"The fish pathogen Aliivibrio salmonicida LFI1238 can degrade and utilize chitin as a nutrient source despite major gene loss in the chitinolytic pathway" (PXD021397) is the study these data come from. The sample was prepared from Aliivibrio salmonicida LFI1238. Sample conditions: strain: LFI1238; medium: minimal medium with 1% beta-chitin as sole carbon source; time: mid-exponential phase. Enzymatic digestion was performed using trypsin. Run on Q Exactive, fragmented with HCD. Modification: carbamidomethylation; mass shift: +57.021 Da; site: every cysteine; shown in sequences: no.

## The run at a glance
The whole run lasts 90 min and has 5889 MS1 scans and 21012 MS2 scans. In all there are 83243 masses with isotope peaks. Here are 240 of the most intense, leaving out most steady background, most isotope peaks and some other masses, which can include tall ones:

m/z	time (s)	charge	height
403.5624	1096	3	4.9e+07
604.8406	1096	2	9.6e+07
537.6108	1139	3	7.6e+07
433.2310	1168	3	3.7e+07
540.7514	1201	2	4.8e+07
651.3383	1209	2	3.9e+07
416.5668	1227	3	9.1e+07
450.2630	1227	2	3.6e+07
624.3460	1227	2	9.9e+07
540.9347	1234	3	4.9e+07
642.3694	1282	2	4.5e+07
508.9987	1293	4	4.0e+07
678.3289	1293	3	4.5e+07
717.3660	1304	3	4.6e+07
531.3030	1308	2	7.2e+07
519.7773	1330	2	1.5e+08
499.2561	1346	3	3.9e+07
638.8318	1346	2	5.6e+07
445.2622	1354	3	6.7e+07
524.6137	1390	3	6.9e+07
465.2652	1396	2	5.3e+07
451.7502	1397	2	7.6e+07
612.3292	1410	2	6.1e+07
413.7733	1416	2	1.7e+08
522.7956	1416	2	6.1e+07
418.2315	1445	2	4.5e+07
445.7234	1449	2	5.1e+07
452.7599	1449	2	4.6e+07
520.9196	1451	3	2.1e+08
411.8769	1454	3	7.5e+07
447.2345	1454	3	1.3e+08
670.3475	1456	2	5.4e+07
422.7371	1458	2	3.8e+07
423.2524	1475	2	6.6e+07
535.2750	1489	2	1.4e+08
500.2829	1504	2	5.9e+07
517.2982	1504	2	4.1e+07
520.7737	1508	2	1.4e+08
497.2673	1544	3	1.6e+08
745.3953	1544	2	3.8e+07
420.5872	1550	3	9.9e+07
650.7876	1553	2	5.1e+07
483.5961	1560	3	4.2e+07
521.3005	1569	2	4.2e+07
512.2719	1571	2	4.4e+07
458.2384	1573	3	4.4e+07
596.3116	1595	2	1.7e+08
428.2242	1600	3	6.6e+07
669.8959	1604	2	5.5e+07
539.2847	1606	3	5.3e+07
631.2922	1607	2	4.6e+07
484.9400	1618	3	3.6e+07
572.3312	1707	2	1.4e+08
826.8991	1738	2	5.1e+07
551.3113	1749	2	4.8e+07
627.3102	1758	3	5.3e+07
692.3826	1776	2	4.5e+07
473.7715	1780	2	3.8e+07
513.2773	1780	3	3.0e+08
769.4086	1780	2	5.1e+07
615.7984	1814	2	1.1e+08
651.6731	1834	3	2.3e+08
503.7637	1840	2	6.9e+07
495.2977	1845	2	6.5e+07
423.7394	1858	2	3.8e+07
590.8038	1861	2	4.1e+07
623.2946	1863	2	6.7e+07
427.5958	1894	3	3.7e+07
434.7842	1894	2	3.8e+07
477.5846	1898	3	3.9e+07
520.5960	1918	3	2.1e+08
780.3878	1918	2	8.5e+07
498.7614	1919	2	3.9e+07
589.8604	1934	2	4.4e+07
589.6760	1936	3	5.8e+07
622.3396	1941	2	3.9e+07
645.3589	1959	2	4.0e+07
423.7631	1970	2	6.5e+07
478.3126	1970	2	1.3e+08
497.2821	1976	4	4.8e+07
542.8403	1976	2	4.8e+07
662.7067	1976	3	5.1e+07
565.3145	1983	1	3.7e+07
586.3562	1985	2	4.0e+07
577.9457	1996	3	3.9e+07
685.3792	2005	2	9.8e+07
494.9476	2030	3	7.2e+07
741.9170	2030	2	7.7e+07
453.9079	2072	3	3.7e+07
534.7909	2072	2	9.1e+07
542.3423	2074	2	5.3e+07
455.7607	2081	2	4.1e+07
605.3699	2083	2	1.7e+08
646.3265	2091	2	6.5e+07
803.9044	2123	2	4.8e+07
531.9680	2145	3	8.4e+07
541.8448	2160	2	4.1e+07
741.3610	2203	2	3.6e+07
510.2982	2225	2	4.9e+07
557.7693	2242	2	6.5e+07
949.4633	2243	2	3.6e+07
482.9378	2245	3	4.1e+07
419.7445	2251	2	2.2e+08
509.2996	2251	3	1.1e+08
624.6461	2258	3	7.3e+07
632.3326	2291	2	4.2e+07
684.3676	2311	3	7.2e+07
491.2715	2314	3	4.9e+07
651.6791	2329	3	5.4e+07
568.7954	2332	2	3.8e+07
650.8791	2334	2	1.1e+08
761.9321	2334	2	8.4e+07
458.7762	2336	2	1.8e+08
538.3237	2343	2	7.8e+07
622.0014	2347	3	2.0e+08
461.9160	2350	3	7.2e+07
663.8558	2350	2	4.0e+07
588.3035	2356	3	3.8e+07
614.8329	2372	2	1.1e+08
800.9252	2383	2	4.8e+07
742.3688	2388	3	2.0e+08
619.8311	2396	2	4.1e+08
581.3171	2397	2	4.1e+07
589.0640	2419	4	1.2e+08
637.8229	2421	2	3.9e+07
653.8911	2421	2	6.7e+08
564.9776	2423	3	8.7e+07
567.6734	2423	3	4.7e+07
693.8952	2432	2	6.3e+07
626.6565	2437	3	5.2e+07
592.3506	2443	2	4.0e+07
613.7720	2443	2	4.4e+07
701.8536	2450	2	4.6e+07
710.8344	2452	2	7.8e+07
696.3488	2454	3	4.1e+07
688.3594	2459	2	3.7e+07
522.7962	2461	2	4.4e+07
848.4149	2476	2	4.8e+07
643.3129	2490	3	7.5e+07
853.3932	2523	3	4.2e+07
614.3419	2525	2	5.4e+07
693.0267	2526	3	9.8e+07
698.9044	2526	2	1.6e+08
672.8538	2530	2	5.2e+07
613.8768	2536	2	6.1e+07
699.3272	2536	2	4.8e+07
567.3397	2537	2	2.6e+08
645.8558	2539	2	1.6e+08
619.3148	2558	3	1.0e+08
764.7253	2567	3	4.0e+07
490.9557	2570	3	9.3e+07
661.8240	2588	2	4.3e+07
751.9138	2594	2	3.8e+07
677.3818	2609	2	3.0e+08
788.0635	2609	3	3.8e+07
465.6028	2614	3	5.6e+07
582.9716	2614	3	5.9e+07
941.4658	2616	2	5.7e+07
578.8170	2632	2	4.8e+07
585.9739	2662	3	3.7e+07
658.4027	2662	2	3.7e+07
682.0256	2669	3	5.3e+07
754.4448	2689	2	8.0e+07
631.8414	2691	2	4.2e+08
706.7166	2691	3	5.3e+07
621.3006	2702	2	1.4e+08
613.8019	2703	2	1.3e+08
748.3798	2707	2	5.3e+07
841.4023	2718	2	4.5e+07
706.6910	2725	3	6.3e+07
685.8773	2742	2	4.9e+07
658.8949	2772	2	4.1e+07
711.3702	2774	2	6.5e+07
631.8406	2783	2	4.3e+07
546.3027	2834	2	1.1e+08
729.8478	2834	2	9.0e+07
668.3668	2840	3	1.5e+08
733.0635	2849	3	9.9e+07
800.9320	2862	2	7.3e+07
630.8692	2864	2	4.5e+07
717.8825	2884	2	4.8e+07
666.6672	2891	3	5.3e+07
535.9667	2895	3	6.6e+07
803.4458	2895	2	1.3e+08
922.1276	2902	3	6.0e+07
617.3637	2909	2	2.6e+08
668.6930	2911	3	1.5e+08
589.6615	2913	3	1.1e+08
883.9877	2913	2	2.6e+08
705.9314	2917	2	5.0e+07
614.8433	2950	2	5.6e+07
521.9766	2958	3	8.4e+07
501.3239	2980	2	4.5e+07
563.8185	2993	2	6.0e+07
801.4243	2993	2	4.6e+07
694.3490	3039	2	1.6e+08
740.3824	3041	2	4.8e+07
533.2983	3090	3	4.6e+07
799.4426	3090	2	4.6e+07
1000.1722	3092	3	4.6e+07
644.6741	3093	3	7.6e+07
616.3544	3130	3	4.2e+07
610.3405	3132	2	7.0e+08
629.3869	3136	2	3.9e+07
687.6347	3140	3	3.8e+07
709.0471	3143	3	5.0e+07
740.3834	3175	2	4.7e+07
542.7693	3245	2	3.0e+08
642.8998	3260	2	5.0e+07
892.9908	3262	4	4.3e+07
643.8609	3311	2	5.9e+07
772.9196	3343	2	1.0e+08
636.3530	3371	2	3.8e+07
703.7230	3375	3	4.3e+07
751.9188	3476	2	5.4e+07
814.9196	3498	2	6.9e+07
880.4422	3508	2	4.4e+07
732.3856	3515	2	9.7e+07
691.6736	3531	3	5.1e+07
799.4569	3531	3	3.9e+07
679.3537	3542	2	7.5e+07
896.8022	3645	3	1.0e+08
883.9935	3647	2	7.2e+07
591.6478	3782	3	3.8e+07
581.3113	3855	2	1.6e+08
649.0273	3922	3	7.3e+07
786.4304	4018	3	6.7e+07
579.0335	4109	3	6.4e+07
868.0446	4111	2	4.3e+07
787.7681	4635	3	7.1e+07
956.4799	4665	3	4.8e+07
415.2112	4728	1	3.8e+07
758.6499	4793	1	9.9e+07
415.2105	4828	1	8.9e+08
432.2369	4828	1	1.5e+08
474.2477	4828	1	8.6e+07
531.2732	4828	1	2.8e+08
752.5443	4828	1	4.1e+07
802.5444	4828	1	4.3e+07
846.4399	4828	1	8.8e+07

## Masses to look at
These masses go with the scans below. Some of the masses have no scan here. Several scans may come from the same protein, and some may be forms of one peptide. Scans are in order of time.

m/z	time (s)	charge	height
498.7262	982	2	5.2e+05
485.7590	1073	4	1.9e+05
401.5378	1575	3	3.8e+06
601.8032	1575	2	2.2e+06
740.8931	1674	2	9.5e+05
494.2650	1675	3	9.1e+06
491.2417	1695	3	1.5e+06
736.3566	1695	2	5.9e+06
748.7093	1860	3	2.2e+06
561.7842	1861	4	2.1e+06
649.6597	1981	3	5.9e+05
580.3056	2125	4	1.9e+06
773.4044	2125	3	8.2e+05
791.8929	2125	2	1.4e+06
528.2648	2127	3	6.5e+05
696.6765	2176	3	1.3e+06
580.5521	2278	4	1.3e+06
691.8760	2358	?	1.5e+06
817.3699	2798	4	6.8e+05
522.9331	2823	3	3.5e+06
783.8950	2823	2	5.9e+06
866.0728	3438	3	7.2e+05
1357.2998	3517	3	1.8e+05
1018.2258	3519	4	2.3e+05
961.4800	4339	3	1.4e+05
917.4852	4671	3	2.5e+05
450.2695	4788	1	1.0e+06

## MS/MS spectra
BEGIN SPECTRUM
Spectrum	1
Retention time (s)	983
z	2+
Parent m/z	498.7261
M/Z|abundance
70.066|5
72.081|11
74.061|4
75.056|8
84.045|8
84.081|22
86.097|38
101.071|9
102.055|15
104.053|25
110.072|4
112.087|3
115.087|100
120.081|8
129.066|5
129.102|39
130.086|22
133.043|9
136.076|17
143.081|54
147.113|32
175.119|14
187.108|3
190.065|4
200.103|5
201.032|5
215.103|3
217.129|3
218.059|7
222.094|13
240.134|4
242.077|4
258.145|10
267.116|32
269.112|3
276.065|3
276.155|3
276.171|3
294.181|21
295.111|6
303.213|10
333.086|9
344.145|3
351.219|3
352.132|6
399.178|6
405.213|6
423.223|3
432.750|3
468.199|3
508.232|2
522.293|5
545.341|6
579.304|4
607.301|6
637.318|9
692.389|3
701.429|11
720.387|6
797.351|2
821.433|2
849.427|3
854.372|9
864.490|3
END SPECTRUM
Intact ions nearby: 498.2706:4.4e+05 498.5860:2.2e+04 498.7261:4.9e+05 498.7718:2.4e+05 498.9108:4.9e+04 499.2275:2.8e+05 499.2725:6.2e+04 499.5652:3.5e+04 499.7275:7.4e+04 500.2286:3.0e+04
Assignments: 72.081 [Imm-V], 84.045 [Imm-E-H2O], 84.081 [Imm-K-NH3], 101.071 [int(AG-CO)], 102.055 [Imm-E], 115.087 [a2], 120.081 [Imm-F], 129.066 [int(AG)], 129.102 [y1-H2O], 130.086 [y1-NH3], 133.043 [Imm-C(cam)], 143.081 [b2], 147.113 [y1], 187.108 [int(DV-CO)], 190.065 [int(GC-CO)], 200.103 [b3], 215.103 [int(DV)], 218.059 [int(GC)], 276.065 [int(CD)], 276.171 [y2-H2O], 294.181 [y2], 333.086 [int(GCD)], 344.145 [int(DVE)], 399.178 [y6(2+)], 405.213 [y3-H2O], 423.223 [y3], 522.293 [y4], 637.318 [y5], 797.351 [y6], 854.372 [y7]
Rank 1: AAGCDVEFK
Chance of being right: 99%
Next best: nothing close
Probable second peptide in the scan: RMYGVLEK (2+), giving 276.155 [y2], 508.232 [b4], 607.301 [b5], 720.387 [b6], 849.427 [b7]

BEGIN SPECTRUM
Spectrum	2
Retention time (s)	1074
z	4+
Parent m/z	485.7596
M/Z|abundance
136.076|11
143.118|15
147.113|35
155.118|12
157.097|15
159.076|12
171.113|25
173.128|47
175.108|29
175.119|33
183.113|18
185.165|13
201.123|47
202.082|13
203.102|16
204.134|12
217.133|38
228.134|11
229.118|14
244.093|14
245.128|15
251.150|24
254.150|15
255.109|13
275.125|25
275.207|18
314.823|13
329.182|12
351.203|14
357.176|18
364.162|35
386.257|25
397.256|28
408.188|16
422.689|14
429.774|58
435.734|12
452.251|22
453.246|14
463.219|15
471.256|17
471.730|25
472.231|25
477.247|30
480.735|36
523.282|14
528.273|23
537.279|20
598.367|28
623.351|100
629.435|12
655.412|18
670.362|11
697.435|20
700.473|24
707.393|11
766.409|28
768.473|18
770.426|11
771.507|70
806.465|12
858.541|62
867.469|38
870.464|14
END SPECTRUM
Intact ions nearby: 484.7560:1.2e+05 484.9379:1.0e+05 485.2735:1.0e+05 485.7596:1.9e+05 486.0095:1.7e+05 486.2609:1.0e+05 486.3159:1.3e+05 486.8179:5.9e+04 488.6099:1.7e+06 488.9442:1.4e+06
Assignments: 147.113 [y1], 275.125 [b2], 329.182 [int(QSI)], 357.176 [int(EVQ)], 364.162 [int(PEH)], 397.256 [y3], 471.730 [b9-H2O(2+)], 472.231 [b9-H2O(2+) M+1], 477.247 [int(PEHL)], 480.735 [b9(2+)], 528.273 [b10-H2O(2+)], 537.279 [b10(2+)], 623.351 [y5], 770.426 [y6], 867.469 [y7]
Rank 1: HHGKGEVQSIPFPEHLK
Chance of being right: 90%
Next best: nothing close
Probable second peptide in the scan: LSAAQLIKK (2+), giving 201.123 [b2], 275.207 [y2], 471.256 [b5], 629.435 [y5], 700.473 [y6], 771.507 [y7], 858.541 [y8]

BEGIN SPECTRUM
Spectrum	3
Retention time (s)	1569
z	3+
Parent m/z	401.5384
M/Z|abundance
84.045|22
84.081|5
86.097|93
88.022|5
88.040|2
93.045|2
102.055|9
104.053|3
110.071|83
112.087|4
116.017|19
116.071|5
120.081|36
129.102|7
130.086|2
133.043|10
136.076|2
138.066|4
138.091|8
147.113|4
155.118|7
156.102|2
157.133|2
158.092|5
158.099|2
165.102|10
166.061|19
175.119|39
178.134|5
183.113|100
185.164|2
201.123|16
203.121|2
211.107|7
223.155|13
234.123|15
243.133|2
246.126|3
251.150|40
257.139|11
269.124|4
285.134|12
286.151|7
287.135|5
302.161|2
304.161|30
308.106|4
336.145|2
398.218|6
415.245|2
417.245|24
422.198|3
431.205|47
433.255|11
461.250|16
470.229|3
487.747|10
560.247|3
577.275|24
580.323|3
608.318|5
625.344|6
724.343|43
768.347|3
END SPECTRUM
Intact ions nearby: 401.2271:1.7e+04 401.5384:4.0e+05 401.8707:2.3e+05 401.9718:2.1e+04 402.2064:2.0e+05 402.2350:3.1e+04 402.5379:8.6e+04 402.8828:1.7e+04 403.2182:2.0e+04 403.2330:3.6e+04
Assignments: 84.045 [Imm-E-H2O], 86.097 [Imm-L/I], 102.055 [a1], 110.071 [Imm-H], 112.087 [Imm-R-NH3], 120.081 [Imm-F], 133.043 [Imm-C(cam)], 158.092 [y1-NH3], 175.119 [y1], 201.123 [a2], 211.107 [b2-H2O], 223.155 [int(LH-CO)], 243.133 [int(IE)], 251.150 [int(LH)], 257.139 [int(HF-CO)], 285.134 [int(HF)], 286.151 [y2-H2O], 287.135 [y2-NH3], 304.161 [y2], 308.106 [int(FC)], 398.218 [int(LHF)], 417.245 [y3], 422.198 [y6-H2O(2+)], 431.205 [y6(2+)], 461.250 [b4-H2O], 487.747 [y7(2+)], 560.247 [y4-NH3], 577.275 [y4], 608.318 [b5-H2O], 724.343 [y5], 768.347 [b6-H2O]
Rank 1: EVLHFCIER
Chance of being right: 99%
Next best: nothing close

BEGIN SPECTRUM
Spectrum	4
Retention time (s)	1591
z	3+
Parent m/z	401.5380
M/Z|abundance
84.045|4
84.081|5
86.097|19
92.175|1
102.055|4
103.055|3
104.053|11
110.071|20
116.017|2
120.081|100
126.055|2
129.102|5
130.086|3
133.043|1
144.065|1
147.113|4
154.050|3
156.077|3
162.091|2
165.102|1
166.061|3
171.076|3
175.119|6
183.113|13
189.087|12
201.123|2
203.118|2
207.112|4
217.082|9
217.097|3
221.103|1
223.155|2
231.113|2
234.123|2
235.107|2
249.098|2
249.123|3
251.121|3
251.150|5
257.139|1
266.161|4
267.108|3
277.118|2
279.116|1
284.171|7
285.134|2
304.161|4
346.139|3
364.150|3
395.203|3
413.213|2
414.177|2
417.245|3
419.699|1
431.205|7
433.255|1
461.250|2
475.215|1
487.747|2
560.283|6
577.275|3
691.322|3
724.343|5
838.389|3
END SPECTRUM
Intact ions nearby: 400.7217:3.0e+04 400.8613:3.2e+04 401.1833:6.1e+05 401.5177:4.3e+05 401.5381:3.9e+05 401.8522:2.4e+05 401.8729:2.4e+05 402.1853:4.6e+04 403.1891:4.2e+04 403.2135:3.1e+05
The same precursor as scan 3 and at about the same time. The peaks in common include that scan's y1, y2, y3, y4, y5, y6(2+) and y7(2+).
Assignments: 84.045 [Imm-E-H2O], 86.097 [Imm-L/I], 102.055 [a1], 110.071 [Imm-H], 120.081 [Imm-F], 133.043 [Imm-C(cam)], 175.119 [y1], 201.123 [a2], 223.155 [int(LH-CO)], 251.150 [int(LH)], 257.139 [int(HF-CO)], 285.134 [int(HF)], 304.161 [y2], 417.245 [y3], 431.205 [y6(2+)], 461.250 [b4-H2O], 487.747 [y7(2+)], 577.275 [y4], 724.343 [y5]
Rank 1: EVLHFCIER
Chance of being right: 99%
Next best: nothing close
Probable second peptide in the scan: FSEFMFEHK (3+), giving 147.113 [y1], 235.107 [b2], 284.171 [y2], 364.150 [b3], 413.213 [y3], 560.283 [y4], 691.322 [y5], 838.389 [y6]

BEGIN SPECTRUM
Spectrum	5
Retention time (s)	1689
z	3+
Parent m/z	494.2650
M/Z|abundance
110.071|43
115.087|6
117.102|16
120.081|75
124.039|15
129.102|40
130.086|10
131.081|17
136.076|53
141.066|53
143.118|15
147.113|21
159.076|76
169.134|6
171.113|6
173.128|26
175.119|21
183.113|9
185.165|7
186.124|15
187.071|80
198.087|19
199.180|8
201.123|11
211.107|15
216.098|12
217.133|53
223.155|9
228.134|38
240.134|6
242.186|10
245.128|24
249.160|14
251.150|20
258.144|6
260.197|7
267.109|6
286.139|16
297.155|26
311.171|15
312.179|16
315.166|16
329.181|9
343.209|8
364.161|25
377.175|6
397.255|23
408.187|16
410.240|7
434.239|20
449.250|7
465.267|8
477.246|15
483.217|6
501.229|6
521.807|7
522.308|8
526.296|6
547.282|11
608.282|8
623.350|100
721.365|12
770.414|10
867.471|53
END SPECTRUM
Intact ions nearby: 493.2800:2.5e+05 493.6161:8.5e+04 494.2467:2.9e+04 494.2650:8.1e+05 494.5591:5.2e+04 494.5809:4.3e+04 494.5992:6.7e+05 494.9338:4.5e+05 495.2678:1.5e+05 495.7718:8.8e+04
Against scan 2, the neutral mass is about 459.24 Da lighter. Shared peaks include that scan's y1, y3, y5, y6 and y7.
Assignments: 110.071 [Imm-H], 120.081 [Imm-F], 129.102 [y1-H2O], 130.086 [y1-NH3], 147.113 [y1], 159.076 [a2], 173.128 [int(SI-CO)], 183.113 [int(SI-H2O)], 187.071 [b2], 198.087 [int(QS-H2O)], 201.123 [int(SI)], 216.098 [int(QS)], 217.133 [int(PF-CO)], 223.155 [int(HL-CO)], 228.134 [int(VQ)], 242.186 [y2-H2O], 245.128 [int(PF)], 251.150 [int(HL)], 258.144 [a3], 260.197 [y2], 267.109 [int(EH)], 286.139 [b3], 297.155 [int(VQS-H2O)], 311.171 [int(QSI-H2O)], 312.179 [y5(2+)], 315.166 [int(VQS)], 329.181 [int(QSI)], 364.161 [int(PEH)], 397.255 [y3], 434.239 [y7(2+)], 477.246 [int(PEHL)], 483.217 [b5-H2O], 501.229 [b5], 526.296 [y4], 608.282 [int(PFPEH)], 623.350 [y5], 721.365 [int(PFPEHL)], 770.414 [y6], 867.471 [y7]
Rank 1: GEVQSIPFPEHLK
Chance of being right: 99%
Next best: nothing close

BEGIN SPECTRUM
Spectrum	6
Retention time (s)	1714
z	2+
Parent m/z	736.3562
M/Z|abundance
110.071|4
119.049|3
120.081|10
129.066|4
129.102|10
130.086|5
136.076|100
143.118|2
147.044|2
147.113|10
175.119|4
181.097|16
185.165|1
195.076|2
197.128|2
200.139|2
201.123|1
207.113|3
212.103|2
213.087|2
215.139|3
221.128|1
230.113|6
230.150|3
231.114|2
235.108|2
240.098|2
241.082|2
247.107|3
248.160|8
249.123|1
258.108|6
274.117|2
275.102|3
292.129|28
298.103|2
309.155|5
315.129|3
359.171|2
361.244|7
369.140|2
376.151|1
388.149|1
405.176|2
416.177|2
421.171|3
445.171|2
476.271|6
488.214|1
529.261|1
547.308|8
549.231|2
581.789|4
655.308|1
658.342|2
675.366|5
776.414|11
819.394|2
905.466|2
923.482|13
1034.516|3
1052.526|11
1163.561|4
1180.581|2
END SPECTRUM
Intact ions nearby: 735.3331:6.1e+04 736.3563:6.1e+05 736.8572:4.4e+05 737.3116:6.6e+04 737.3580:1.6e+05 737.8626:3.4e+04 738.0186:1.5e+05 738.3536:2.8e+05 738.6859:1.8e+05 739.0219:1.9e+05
Assignments: 120.081 [Imm-F], 129.066 [b2], 129.102 [y1-H2O], 130.086 [y1-NH3], 136.076 [Imm-Y], 147.113 [y1], 197.128 [int(LT-H2O)], 207.113 [int(AY-CO)], 212.103 [int(TQ-H2O)], 215.139 [int(LT)], 221.128 [int(FT-CO)], 230.113 [int(TQ)], 230.150 [y2-H2O], 231.114 [int(FT-H2O)], 235.108 [int(AY)], 240.098 [int(QE-H2O)], 248.160 [y2], 249.123 [int(FT)], 258.108 [int(QE)], 274.117 [b3-H2O], 292.129 [b3], 315.129 [int(QAD)], 361.244 [y3], 405.176 [int(QEF)], 416.177 [int(TQAD)], 421.171 [int(YQE)], 476.271 [y4], 547.308 [y5], 549.231 [b5], 581.789 [y10-H2O(2+)], 658.342 [y6-NH3], 675.366 [y6], 776.414 [y7], 905.466 [y8-H2O], 923.482 [y8], 1034.516 [y9-H2O], 1052.526 [y9], 1163.561 [y10-NH3], 1180.581 [y10]
Rank 1: GAYQEFTQADLTK
Chance of being right: 99%
Next best: nothing close

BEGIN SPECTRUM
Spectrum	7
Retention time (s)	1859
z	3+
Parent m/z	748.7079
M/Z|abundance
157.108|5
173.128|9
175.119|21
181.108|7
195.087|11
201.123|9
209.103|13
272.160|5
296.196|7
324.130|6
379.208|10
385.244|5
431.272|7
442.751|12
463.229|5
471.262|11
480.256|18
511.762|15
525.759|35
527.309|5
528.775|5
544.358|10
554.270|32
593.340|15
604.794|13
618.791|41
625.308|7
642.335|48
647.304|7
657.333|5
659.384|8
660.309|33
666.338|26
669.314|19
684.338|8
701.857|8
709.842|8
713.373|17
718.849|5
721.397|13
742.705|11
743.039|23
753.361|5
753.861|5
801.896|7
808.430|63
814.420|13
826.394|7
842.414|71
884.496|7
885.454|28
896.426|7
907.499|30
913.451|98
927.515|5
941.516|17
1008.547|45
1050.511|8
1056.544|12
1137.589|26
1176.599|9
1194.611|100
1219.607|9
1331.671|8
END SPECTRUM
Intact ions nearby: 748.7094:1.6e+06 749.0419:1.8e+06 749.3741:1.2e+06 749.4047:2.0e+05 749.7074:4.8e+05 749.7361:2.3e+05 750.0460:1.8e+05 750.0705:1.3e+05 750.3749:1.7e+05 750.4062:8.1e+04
Assignments: 157.108 [y1-H2O], 173.128 [int(TV-CO)], 175.119 [y1], 181.108 [int(AH-CO)], 195.087 [int(HG)], 201.123 [int(TV)], 209.103 [int(AH)], 272.160 [int(ITG)], 324.130 [int(HGE)], 379.208 [y3], 463.229 [y4-NH3], 480.256 [y4], 525.759 [b9(2+)], 527.309 [b4], 554.270 [b10(2+)], 593.340 [y5], 618.791 [b11(2+)], 625.308 [b5-NH3], 642.335 [b5], 657.333 [y12-H2O(2+)], 660.309 [b12-H2O(2+)], 666.338 [y12(2+)], 669.314 [b12(2+)], 701.857 [y13(2+)], 709.842 [b13-H2O(2+)], 713.373 [b6], 718.849 [b13(2+)], 721.397 [y6], 742.705 [p-H2O(3+)], 743.039 [p-NH3(3+)], 753.361 [b14-H2O(2+)], 753.861 [b14-H2O(2+) M+1], 801.896 [y15(2+)], 808.430 [y7], 814.420 [a7], 826.394 [b15(2+)], 842.414 [b7], 885.454 [a8], 896.426 [b8-NH3], 907.499 [y8], 913.451 [b8], 1008.547 [y9], 1050.511 [b9], 1137.589 [y10], 1176.599 [y11-H2O], 1194.611 [y11], 1331.671 [y12]
Rank 1: RLWADAEAHGETVSQITGFR
Chance of being right: 99%
Next best: nothing close

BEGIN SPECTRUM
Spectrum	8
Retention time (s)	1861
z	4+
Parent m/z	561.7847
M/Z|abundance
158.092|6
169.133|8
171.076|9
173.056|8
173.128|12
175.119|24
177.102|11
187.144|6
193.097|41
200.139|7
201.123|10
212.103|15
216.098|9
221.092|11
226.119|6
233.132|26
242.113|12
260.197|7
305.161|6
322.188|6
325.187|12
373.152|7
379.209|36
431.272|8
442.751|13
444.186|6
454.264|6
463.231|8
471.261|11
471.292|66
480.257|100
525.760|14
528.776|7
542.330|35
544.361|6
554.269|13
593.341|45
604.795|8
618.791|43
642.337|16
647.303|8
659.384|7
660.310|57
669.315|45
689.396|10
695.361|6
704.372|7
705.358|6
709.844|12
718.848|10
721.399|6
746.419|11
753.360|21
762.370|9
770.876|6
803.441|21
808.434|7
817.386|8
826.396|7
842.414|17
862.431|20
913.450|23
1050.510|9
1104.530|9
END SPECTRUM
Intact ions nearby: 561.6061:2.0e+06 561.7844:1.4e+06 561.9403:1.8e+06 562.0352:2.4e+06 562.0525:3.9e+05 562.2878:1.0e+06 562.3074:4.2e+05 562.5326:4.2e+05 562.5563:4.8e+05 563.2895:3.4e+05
The same neutral mass as scan 7, in a different charge state and at about the same time. Shared peaks include that scan's b13(2+), b15(2+), y1, y3, y4, y5, y6 and y7.
Assignments: 158.092 [y1-NH3], 173.128 [int(TV-CO)], 175.119 [y1], 201.123 [int(TV)], 216.098 [int(SQ)], 305.161 [y2-NH3], 322.188 [y2], 373.152 [int(WAD)], 379.209 [y3], 444.186 [int(WADA)], 463.231 [y4-NH3], 480.257 [y4], 525.760 [b9(2+)], 554.269 [b10(2+)], 593.341 [y5], 618.791 [b11(2+)], 642.337 [b5], 660.310 [b12-H2O(2+)], 669.315 [b12(2+)], 695.361 [b6-H2O], 704.372 [y6-NH3], 709.844 [b13-H2O(2+)], 718.848 [b13(2+)], 721.399 [y6], 753.360 [b14-H2O(2+)], 762.370 [b14(2+)], 808.434 [y7], 817.386 [b15-H2O(2+)], 826.396 [b15(2+)], 842.414 [b7], 913.450 [b8], 1050.510 [b9]
Rank 1: RLWADAEAHGETVSQITGFR
Chance of being right: 99%
Next best: nothing close

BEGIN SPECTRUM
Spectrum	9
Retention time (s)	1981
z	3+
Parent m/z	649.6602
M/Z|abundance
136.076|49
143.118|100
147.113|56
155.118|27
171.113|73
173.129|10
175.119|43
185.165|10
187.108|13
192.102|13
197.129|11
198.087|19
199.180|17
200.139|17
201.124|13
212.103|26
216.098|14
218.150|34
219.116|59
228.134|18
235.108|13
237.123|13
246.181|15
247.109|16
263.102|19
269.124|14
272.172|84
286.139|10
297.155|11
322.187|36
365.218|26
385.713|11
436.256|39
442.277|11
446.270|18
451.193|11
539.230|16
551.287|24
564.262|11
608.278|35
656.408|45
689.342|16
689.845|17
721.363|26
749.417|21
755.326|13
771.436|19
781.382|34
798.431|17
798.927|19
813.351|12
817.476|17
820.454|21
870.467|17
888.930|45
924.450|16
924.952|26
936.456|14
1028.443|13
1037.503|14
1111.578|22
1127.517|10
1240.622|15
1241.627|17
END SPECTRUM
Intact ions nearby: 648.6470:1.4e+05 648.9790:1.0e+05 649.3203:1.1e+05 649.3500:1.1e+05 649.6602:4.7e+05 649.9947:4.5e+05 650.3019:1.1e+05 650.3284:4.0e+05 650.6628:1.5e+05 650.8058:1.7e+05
Assignments: 136.076 [Imm-Y], 143.118 [a2], 147.113 [y1], 171.113 [b2], 198.087 [int(AGS-H2O)], 200.139 [a3], 201.124 [y2-NH3], 216.098 [int(AGS)], 218.150 [y2], 228.134 [b3], 286.139 [int(VDA)], 297.155 [b4-H2O], 365.218 [y3], 436.256 [y4], 451.193 [int(PSHE)], 551.287 [y5], 564.262 [b11(2+)], 689.342 [y12(2+)], 689.845 [b14-H2O(2+)], 749.417 [y7], 781.382 [y14(2+)], 820.454 [y8], 888.930 [y17(2+)], 924.450 [y18(2+)], 924.952 [y18(2+) M+1], 1111.578 [y10], 1127.517 [b11], 1240.622 [y11], 1241.627 [y11 M+1]
Rank 1: VAGSAPSHEYQAVVDAFAK
Chance of being right: 99%
Next best: nothing close

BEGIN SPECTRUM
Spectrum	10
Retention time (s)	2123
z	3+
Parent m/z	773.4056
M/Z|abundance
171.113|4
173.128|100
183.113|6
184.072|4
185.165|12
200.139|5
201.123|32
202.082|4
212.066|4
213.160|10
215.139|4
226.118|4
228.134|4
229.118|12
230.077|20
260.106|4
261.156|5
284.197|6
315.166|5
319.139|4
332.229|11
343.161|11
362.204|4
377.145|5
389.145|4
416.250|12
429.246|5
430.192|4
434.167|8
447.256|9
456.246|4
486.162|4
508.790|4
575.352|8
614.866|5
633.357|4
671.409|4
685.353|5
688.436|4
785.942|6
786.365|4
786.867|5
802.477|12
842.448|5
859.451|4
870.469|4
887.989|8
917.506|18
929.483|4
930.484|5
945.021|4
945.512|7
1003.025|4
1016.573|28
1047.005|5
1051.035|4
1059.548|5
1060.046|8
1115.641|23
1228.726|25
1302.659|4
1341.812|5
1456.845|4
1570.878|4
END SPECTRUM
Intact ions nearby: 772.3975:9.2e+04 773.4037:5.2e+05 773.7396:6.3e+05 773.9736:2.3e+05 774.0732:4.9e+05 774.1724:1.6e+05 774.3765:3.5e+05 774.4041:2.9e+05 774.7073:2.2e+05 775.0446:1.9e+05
Assignments: 173.128 [a2], 183.113 [b2-H2O], 185.165 [int(LV-CO)], 200.139 [int(LN-CO)], 201.123 [b2], 202.082 [int(ND-CO)], 213.160 [int(LV)], 228.134 [int(LN)], 229.118 [int(DI)], 230.077 [int(ND)], 315.166 [b3], 319.139 [int(NGF)], 332.229 [y3], 343.161 [int(LND)], 377.145 [int(FND)], 429.246 [y4-H2O], 430.192 [b4], 434.167 [int(DNGF)], 447.256 [y4], 456.246 [int(NDIL)], 508.790 [y9(2+)], 575.352 [y5], 614.866 [y11(2+)], 671.409 [y12(2+)], 688.436 [y6], 785.942 [y14(2+)], 802.477 [y7], 887.989 [y16(2+)], 917.506 [y8], 1016.573 [y9], 1051.035 [y19-NH3(2+)], 1059.548 [y19(2+)], 1060.046 [y19(2+) M+1], 1115.641 [y10], 1228.726 [y11], 1341.812 [y12], 1456.845 [y13], 1570.878 [y14]
Rank 1: SLNDNGFNDILVVDNLKDGKK
Chance of being right: 99%
Next best: nothing close

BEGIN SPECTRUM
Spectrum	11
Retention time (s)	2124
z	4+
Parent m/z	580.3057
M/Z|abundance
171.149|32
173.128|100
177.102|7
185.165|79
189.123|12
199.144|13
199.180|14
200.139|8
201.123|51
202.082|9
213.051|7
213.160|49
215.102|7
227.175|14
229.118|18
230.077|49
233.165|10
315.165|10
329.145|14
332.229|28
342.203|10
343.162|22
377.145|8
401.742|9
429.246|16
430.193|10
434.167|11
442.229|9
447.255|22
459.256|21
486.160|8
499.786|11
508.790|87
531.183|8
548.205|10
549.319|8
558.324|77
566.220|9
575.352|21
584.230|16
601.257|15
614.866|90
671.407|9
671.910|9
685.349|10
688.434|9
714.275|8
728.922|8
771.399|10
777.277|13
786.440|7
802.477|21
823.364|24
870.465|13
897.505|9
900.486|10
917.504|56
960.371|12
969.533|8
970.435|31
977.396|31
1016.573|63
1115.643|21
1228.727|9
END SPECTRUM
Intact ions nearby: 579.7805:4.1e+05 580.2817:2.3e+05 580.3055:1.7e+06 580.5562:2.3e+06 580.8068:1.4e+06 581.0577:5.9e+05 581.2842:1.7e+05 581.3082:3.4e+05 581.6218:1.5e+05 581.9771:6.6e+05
Same neutral mass as scan 10, in a different charge state and at about the same time. Recurring here: scan 10's y7, y8, y9, y9(2+), y10, y11, y11(2+) and y12(2+).
Assignments: 171.149 [int(VV-CO)], 173.128 [a2], 185.165 [int(LV-CO)], 199.144 [int(VV)], 199.180 [int(IL-CO)], 201.123 [b2], 202.082 [int(ND-CO)], 213.160 [int(LV)], 215.102 [int(VD)], 227.175 [int(IL)], 229.118 [int(DI)], 230.077 [int(ND)], 315.165 [b3], 329.145 [int(VDN)], 332.229 [y3], 342.203 [int(DIL)], 343.162 [int(LND)], 377.145 [int(FND)], 401.742 [y7(2+)], 429.246 [y4-H2O], 430.193 [b4], 434.167 [int(DNGF)], 442.229 [int(VDNL)], 447.255 [y4], 459.256 [y8(2+)], 499.786 [y9-H2O(2+)], 508.790 [y9(2+)], 549.319 [y10-H2O(2+)], 558.324 [y10(2+)], 575.352 [y5], 584.230 [b6-NH3], 601.257 [b6], 614.866 [y11(2+)], 671.407 [y12(2+)], 671.910 [y12(2+) M+1], 688.434 [y6], 728.922 [y13(2+)], 802.477 [y7], 900.486 [y8-NH3], 917.504 [y8], 960.371 [b9-NH3], 977.396 [b9], 1016.573 [y9], 1115.643 [y10], 1228.727 [y11]
Rank 1: SLNDNGFNDILVVDNLKDGKK
Chance of being right: 99%
Next best: nothing close

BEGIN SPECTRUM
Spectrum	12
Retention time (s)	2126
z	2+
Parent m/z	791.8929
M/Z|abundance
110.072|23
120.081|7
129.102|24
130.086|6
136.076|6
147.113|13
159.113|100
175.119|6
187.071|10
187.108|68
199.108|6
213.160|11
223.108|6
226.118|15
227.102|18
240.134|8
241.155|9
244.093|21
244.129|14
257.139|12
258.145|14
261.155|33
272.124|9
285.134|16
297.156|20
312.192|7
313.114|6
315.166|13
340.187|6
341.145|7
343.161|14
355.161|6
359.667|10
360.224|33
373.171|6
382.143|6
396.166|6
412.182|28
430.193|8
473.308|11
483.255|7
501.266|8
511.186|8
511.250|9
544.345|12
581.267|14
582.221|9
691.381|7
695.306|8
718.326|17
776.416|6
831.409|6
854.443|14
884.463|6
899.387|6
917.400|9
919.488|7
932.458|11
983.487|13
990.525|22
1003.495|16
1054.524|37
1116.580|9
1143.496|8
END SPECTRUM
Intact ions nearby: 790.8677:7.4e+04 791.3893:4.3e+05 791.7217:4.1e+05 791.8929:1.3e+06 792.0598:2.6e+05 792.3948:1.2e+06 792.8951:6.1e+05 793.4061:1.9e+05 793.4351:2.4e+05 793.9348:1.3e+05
Assignments: 129.102 [y1-H2O], 130.086 [y1-NH3], 136.076 [Imm-Y], 147.113 [y1], 159.113 [a2], 187.071 [int(AD)], 187.108 [b2], 213.160 [int(IV)], 240.134 [b3-H2O], 244.093 [int(ADG)], 244.129 [y2-NH3], 258.145 [b3], 261.155 [y2], 272.124 [int(DGV)], 343.161 [int(VADG)], 355.161 [b4-H2O], 360.224 [y3], 373.171 [b4], 382.143 [int(YM(ox)A)], 412.182 [b5-H2O], 430.193 [b5], 473.308 [y4], 511.186 [int(AEYM(ox))], 511.250 [b6-H2O], 544.345 [y5], 691.381 [y6], 854.443 [y7], 919.488 [y8-CH4SO], 983.487 [y8], 990.525 [y9-CH4SO], 1054.524 [y9]
Rank 1: SVADGVAEYM(ox)AIVNK
Chance of being right: 99%
Next best: nothing close
Probable second peptide in the scan: HFESVTDTPEIIATIHGEGYR (3+), giving 175.119 [y1], 285.134 [b2], 581.267 [y5], 718.326 [y6], 831.409 [y7], 917.400 [b8], 932.458 [y8], 1003.495 [y9], 1116.580 [y10], 1143.496 [b10]

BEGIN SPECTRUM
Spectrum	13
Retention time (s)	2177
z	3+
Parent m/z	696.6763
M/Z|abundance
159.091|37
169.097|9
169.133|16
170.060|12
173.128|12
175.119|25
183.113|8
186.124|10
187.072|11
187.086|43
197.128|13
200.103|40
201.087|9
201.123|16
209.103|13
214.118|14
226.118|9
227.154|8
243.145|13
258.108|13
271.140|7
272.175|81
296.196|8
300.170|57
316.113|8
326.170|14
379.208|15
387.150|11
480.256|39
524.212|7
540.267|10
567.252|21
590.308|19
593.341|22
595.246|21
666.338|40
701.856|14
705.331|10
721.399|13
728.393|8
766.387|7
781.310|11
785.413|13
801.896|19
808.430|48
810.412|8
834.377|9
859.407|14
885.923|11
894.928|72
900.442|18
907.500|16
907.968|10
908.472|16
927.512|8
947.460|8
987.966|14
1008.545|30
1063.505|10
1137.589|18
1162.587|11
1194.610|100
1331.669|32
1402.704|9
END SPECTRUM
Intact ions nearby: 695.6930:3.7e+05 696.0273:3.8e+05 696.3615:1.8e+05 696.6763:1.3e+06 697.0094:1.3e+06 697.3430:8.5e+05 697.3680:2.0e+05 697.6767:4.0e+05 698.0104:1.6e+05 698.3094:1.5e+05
Compared with scan 7, this peptide measures about 156.09 Da lighter. Recurring here: scan 7's y8, y9, y10, y11, y12, y12(2+), y13(2+) and y15(2+).
Assignments: 159.091 [Imm-W], 173.128 [int(TV-CO)], 175.119 [y1], 183.113 [int(TV-H2O)], 187.072 [int(AD)], 201.087 [int(AE)], 201.123 [int(TV)], 209.103 [int(AH)], 258.108 [int(ADA)], 272.175 [a2], 300.170 [b2], 316.113 [int(DAE)], 379.208 [y3], 387.150 [int(ADAE)], 480.256 [y4], 593.341 [y5], 666.338 [y12(2+)], 701.856 [y13(2+)], 721.399 [y6], 801.896 [y15(2+)], 808.430 [y7], 859.407 [y16(2+)], 885.923 [y17-H2O(2+)], 894.928 [y17(2+)], 907.500 [y8], 987.966 [y18(2+)], 1008.545 [y9], 1137.589 [y10], 1194.610 [y11], 1331.669 [y12], 1402.704 [y13]
Rank 1: LWADAEAHGETVSQITGFR
Chance of being right: 99%
Next best: nothing close

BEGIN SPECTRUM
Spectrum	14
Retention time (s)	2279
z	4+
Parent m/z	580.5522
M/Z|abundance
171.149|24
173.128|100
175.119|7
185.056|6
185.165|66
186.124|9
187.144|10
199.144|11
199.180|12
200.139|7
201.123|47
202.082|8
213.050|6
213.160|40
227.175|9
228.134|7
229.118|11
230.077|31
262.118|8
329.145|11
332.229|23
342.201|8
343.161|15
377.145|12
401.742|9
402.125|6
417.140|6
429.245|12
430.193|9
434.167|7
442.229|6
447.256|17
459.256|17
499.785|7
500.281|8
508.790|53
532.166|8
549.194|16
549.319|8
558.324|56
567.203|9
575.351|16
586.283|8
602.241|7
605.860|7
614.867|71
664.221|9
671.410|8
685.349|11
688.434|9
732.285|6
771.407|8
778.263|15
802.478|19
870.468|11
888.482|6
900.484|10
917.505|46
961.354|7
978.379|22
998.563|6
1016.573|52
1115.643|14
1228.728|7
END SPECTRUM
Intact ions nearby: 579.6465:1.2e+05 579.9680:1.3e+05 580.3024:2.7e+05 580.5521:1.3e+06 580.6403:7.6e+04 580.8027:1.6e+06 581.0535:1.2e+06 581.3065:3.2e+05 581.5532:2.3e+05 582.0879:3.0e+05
Relative to scan 10, this peptide measures about 0.98 Da heavier. Recurring here: that scan's y7, y8, y9, y9(2+), y10, y11, y11(2+) and y12(2+).
Assignments: 171.149 [int(VV-CO)], 173.128 [a2], 185.165 [int(LV-CO)], 186.124 [int(GK)], 199.144 [int(VV)], 199.180 [int(IL-CO)], 200.139 [int(LN-CO)], 201.123 [b2], 202.082 [int(ND-CO)], 213.160 [int(LV)], 227.175 [int(IL)], 228.134 [int(LN)], 229.118 [int(DI)], 230.077 [int(ND)], 262.118 [int(FN)], 329.145 [int(VDN)], 332.229 [y3], 342.201 [int(DIL)], 343.161 [int(LND)], 377.145 [int(FND)], 401.742 [y7(2+)], 402.125 [int(NDN(deam)G)], 429.245 [y4-H2O], 430.193 [b4], 434.167 [int(N(deam)GFN)], 442.229 [int(VDNL)], 447.256 [y4], 459.256 [y8(2+)], 499.785 [y9-H2O(2+)], 500.281 [y9-NH3(2+)], 508.790 [y9(2+)], 549.319 [y10-H2O(2+)], 558.324 [y10(2+)], 575.351 [y5], 602.241 [b6], 605.860 [y11-H2O(2+)], 614.867 [y11(2+)], 671.410 [y12(2+)], 688.434 [y6], 732.285 [b7-NH3], 802.478 [y7], 900.484 [y8-NH3], 917.505 [y8], 961.354 [b9-NH3], 978.379 [b9], 998.563 [y9-H2O], 1016.573 [y9], 1115.643 [y10], 1228.728 [y11]
Rank 1: SLNDN(deam)GFNDILVVDNLKDGKK
Chance of being right: 80%
Next best: nothing close

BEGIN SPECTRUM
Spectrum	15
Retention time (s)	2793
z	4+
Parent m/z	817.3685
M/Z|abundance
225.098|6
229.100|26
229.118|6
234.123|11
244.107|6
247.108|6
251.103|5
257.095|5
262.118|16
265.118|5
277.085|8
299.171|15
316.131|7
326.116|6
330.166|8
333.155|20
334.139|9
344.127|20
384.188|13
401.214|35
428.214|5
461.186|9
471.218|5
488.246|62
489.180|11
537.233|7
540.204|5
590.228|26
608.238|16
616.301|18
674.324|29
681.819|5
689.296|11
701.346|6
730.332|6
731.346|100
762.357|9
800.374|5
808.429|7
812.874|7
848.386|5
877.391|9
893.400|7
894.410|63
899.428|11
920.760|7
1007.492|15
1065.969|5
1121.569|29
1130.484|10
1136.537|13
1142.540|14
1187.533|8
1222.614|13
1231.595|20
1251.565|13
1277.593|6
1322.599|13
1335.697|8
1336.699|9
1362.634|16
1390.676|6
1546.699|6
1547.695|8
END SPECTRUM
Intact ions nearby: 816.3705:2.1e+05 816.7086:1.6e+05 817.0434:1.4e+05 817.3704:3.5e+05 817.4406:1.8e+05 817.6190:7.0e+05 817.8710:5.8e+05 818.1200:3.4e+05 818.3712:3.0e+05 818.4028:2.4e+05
Assignments: none made
Rank 1: unassigned

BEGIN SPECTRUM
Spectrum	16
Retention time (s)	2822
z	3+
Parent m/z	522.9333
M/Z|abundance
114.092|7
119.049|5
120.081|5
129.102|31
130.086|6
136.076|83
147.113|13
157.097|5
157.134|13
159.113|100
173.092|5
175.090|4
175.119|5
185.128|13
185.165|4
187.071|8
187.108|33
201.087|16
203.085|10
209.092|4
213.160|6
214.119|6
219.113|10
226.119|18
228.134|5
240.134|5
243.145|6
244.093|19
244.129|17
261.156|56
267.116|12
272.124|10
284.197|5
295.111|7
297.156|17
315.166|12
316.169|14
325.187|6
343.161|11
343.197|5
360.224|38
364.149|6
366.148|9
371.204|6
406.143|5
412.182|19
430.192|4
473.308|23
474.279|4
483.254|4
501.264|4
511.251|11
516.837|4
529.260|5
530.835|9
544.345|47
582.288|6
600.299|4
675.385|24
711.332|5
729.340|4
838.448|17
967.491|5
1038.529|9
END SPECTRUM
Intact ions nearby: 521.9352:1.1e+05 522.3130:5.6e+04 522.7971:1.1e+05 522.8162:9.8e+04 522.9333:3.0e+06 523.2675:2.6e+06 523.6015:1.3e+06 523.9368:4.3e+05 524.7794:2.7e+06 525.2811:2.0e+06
Relative to scan 12, this peptide measures about 15.99 Da lighter. Recurring here: that scan's b2, b5, y1, y2, y3, y4 and y5. Moved by the same mass: that scan's y6 to 675.385, y7 to 838.448, y8 to 967.491, y9 to 1038.529.
Assignments: 129.102 [y1-H2O], 130.086 [y1-NH3], 136.076 [Imm-Y], 147.113 [y1], 157.097 [int(GV)], 157.134 [int(AI-CO)], 159.113 [a2], 173.092 [int(AE-CO)], 175.090 [int(MA-CO)], 185.128 [int(AI)], 185.165 [int(IV-CO)], 187.071 [int(AD)], 187.108 [b2], 201.087 [int(AE)], 203.085 [int(MA)], 213.160 [int(IV)], 214.119 [int(VN)], 228.134 [int(GVA)], 240.134 [b3-H2O], 243.145 [y2-H2O], 244.093 [int(ADG)], 244.129 [y2-NH3], 261.156 [y2], 267.116 [int(YM-CO)], 272.124 [int(DGV)], 284.197 [int(AIV)], 295.111 [int(YM)], 316.169 [int(MAI)], 343.161 [int(VADG)], 343.197 [y3-NH3], 360.224 [y3], 364.149 [int(AEY)], 366.148 [int(YMA)], 412.182 [b5-H2O], 430.192 [b5], 473.308 [y4], 501.264 [a6], 511.251 [b6-H2O], 529.260 [b6], 544.345 [y5], 582.288 [b7-H2O], 600.299 [b7], 675.385 [y6], 711.332 [b8-H2O], 729.340 [b8], 838.448 [y7], 967.491 [y8], 1038.529 [y9]
Rank 1: SVADGVAEYMAIVNK
Chance of being right: 99%
Next best: nothing close

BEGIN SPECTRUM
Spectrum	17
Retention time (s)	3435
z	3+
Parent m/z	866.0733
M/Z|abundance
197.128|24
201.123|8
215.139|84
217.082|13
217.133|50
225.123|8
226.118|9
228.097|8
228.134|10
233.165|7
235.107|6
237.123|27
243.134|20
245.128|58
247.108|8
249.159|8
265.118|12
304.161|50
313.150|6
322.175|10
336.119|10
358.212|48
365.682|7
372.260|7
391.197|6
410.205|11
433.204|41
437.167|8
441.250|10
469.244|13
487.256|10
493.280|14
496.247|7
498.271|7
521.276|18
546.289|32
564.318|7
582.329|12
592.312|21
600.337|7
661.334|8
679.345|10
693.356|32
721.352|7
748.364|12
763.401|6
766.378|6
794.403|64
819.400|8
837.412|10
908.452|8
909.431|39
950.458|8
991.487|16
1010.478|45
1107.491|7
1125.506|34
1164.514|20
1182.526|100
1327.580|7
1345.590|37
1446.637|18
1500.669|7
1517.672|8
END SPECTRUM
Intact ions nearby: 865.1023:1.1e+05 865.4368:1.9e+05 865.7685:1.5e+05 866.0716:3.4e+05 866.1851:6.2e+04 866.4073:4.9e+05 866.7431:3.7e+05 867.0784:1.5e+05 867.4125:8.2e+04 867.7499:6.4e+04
Assignments: 215.139 [a2], 217.082 [int(DT)], 217.133 [int(PF-CO)], 225.123 [b2-H2O], 235.107 [int(YA)], 237.123 [int(TY-CO)], 243.134 [b2], 245.128 [int(PF)], 247.108 [int(TY-H2O)], 265.118 [int(TY)], 304.161 [y2], 322.175 [b3-H2O], 336.119 [int(YGD)], 358.212 [int(IPF)], 433.204 [y3], 437.167 [int(TYGD)], 469.244 [b4-H2O], 487.256 [b4], 521.276 [int(PFLY)], 546.289 [y4], 582.329 [b5-H2O], 592.312 [int(PFLYA)], 600.337 [b5], 679.345 [int(PFLYAS)], 693.356 [y5], 763.401 [b6], 794.403 [y6], 909.431 [y7], 1010.478 [y8], 1107.491 [y9-H2O], 1125.506 [y9], 1164.514 [y10-H2O], 1182.526 [y10], 1327.580 [y11-H2O], 1345.590 [y11], 1446.637 [y12], 1517.672 [y13]
Rank 1: EIPFLYASSAATYGDTDTFIEER
Chance of being right: 99%
Next best: nothing close

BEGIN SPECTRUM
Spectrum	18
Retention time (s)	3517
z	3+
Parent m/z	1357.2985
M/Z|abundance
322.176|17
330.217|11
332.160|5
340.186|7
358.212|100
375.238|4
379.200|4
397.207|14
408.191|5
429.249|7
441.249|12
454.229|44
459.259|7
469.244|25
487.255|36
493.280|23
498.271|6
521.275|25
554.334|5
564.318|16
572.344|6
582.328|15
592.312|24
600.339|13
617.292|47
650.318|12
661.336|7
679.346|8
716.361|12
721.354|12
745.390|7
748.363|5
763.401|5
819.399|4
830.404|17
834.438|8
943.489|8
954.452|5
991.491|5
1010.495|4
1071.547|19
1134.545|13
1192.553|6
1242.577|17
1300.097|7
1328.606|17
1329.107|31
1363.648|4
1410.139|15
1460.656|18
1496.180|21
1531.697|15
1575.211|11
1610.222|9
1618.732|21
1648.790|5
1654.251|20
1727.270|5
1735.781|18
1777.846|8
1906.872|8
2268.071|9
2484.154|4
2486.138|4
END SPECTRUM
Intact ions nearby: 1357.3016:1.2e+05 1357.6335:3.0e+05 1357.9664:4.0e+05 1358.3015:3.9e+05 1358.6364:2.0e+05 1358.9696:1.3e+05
Against scan 17, the neutral mass is about 1473.68 Da heavier. The peaks in common include scan 17's b4, b5 and b6. Moved by the same mass: that scan's y2 to 1777.846 (y15 here), y3 to 1906.872 (y16 here), y6 to 2268.071 (y19 here), y8 to 2484.154 (y21 here).
Assignments: 322.176 [b3-H2O], 340.186 [b3], 358.212 [int(IPF)], 379.200 [y3-H2O], 397.207 [y3], 454.229 [y4], 459.259 [a4], 469.244 [b4-H2O], 487.255 [b4], 521.275 [int(PFLY)], 572.344 [a5], 582.328 [b5-H2O], 592.312 [int(PFLYA)], 600.339 [b5], 617.292 [y5], 679.346 [int(PFLYAS)], 716.361 [y6], 745.390 [b6-H2O], 763.401 [b6], 830.404 [y7], 834.438 [b7], 943.489 [y8], 1010.495 [y17(2+)], 1071.547 [y10], 1134.545 [y19(2+)], 1242.577 [y21(2+)], 1300.097 [y22(2+)], 1328.606 [y23(2+)], 1329.107 [y23(2+) M+1], 1363.648 [y12], 1410.139 [y24(2+)], 1460.656 [y25(2+)], 1496.180 [y26(2+)], 1531.697 [y27(2+)], 1575.211 [y28(2+)], 1610.222 [y29-NH3(2+)], 1618.732 [y29(2+)], 1648.790 [y14], 1654.251 [y30(2+)], 1727.270 [y31-NH3(2+)], 1735.781 [y31(2+)], 1777.846 [y15], 1906.872 [y16], 2268.071 [y19], 2484.154 [y21]
Rank 1: EIPFLYASSAATYGDTDTFIEEREYEGALNVYGYSK
Chance of being right: 99%
Next best: nothing close

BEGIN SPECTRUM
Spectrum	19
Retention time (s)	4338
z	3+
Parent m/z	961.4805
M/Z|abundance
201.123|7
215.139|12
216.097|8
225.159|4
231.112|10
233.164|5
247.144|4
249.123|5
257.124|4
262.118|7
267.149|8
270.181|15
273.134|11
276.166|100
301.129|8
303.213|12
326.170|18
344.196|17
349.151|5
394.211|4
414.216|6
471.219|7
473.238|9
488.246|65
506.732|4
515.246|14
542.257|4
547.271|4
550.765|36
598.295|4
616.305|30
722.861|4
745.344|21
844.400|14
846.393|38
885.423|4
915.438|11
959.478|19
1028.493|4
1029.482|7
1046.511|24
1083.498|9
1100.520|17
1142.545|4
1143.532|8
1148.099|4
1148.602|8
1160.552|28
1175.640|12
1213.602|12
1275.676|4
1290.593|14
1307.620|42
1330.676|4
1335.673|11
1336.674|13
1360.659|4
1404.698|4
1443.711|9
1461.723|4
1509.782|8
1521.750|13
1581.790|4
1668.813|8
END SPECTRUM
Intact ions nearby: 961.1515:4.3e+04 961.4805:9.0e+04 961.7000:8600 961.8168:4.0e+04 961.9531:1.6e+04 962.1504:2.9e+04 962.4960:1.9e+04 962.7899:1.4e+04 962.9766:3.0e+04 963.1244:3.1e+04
Assignments: 201.123 [int(SL)], 215.139 [int(TI)], 216.097 [b2], 231.112 [int(FT-H2O)], 249.123 [int(FT)], 257.124 [int(ANA)], 262.118 [int(FN)], 276.166 [y2], 344.196 [b3], 349.151 [int(FNS)], 471.219 [y4-NH3], 473.238 [b4], 488.246 [y4], 506.732 [b9-NH3(2+)], 515.246 [b9(2+)], 550.765 [b10(2+)], 598.295 [y5-H2O], 616.305 [y5], 745.344 [y6], 844.400 [b7], 846.393 [y7], 915.438 [b8], 959.478 [y8], 1028.493 [y9-H2O], 1029.482 [b9], 1046.511 [y9], 1083.498 [b10-NH3], 1100.520 [b10], 1142.545 [y10-H2O], 1143.532 [y10-NH3], 1160.552 [y10], 1213.602 [b11], 1290.593 [y11-NH3], 1307.620 [y11], 1360.659 [b12], 1443.711 [b13-H2O], 1461.723 [b13], 1521.750 [y13], 1668.813 [y14]
Rank 1: NTKEEELANALFTIFNSLTEQPDTR as its M+1 isotope
Chance of being right: 99%
Next best: nothing close

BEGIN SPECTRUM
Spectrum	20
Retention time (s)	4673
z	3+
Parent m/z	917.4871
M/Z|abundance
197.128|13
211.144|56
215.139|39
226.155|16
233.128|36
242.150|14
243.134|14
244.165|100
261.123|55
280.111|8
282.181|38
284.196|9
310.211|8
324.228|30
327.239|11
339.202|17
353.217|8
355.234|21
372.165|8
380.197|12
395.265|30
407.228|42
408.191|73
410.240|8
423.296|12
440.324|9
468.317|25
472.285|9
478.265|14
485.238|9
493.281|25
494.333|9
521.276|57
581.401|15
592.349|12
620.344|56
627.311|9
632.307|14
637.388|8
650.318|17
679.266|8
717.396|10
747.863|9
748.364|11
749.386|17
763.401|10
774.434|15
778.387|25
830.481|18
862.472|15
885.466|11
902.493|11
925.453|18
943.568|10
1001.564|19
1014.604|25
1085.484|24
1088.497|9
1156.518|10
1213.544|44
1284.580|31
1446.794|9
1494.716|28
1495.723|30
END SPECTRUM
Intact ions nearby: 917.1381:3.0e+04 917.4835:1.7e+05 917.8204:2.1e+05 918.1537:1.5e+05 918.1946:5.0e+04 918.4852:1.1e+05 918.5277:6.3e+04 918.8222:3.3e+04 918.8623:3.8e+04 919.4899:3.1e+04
Assignments: 215.139 [a2], 226.155 [y2-H2O], 243.134 [b2], 244.165 [y2], 282.181 [int(LAP)], 310.211 [int(IVP)], 324.228 [int(PIL)], 339.202 [int(PIAG)], 353.217 [int(APIA)], 372.165 [int(GGWA)], 395.265 [int(PILA)], 407.228 [y3], 408.191 [int(PYF)], 410.240 [int(PIAGA)], 423.296 [int(IVPI)], 478.265 [y4], 485.238 [b4-H2O], 521.276 [int(IPYF)], 620.344 [int(PYFIV)], 632.307 [b5-H2O], 650.318 [b5], 717.396 [int(PYFIVP)], 747.863 [y14(2+)], 748.364 [y14(2+) M+1], 763.401 [b6], 778.387 [y7], 862.472 [b7], 925.453 [y8], 1085.484 [y9], 1156.518 [y10], 1213.544 [y11], 1284.580 [y12], 1494.716 [y14], 1495.723 [y14 M+1]
Rank 1: EIPYFIVPILAPIAGACFGGWAYPK
Chance of being right: 99%
Next best: nothing close
Probable second peptide in the scan: AIGILLPSLSNQVFANLVQGIEQVTK (3+), giving 242.150 [b3], 355.234 [b4], 468.317 [b5], 581.401 [b6], 774.434 [y7], 902.493 [y8], 1001.564 [y9], 1446.794 [y13]

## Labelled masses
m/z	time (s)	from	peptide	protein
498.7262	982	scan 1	AAGCDVEFK	hldD
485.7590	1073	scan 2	HHGKGEVQSIPFPEHLK	hldD
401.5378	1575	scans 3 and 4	EVLHFCIER	hldD
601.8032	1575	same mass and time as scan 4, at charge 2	EVLHFCIER	hldD
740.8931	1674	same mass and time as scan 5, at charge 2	GEVQSIPFPEHLK	hldD
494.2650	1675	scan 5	GEVQSIPFPEHLK	hldD
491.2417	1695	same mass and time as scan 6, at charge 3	GAYQEFTQADLTK	hldD
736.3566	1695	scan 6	GAYQEFTQADLTK	hldD
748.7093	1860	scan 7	RLWADAEAHGETVSQITGFR	hldD
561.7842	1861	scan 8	RLWADAEAHGETVSQITGFR	hldD
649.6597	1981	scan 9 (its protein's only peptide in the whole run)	VAGSAPSHEYQAVVDAFAK	metL (rests on one peptide)
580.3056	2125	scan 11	SLNDNGFNDILVVDNLKDGKK	hldD
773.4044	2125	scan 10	SLNDNGFNDILVVDNLKDGKK	hldD
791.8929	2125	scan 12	SVADGVAEYM(ox)AIVNK	hldD
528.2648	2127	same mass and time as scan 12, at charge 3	SVADGVAEYM(ox)AIVNK	hldD
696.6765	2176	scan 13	LWADAEAHGETVSQITGFR	hldD
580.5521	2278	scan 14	SLNDN(deam)GFNDILVVDNLKDGKK (uncertain)	hldD, if the peptide is right
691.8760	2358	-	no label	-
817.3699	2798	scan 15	no label	-
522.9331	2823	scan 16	SVADGVAEYMAIVNK	hldD
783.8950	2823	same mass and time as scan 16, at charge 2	SVADGVAEYMAIVNK	hldD
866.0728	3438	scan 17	EIPFLYASSAATYGDTDTFIEER	hldD
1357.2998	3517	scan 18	EIPFLYASSAATYGDTDTFIEEREYEGALNVYGYSK	hldD
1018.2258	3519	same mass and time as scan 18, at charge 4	EIPFLYASSAATYGDTDTFIEEREYEGALNVYGYSK	hldD
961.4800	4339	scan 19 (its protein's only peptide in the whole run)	NTKEEELANALFTIFNSLTEQPDTR as its M+1 isotope	Lipoprotein (B6EK31) (rests on one peptide)
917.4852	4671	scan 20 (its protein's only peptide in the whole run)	EIPYFIVPILAPIAGACFGGWAYPK	glpF (rests on one peptide)
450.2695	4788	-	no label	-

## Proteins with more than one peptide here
- Scans 1, 2, 3, 4, 5, 6, 7, 8, 10, 11, 12, 13, 16, 17 and 18: 11 peptides of ADP-L-glycero-D-manno-heptose-6-epimerase (hldD, B6EPB6). These scans cover residues 18-38, 99-143, 152-171, 258-287 and 290-313 of its 313 residues. Scan 14 may belong here too.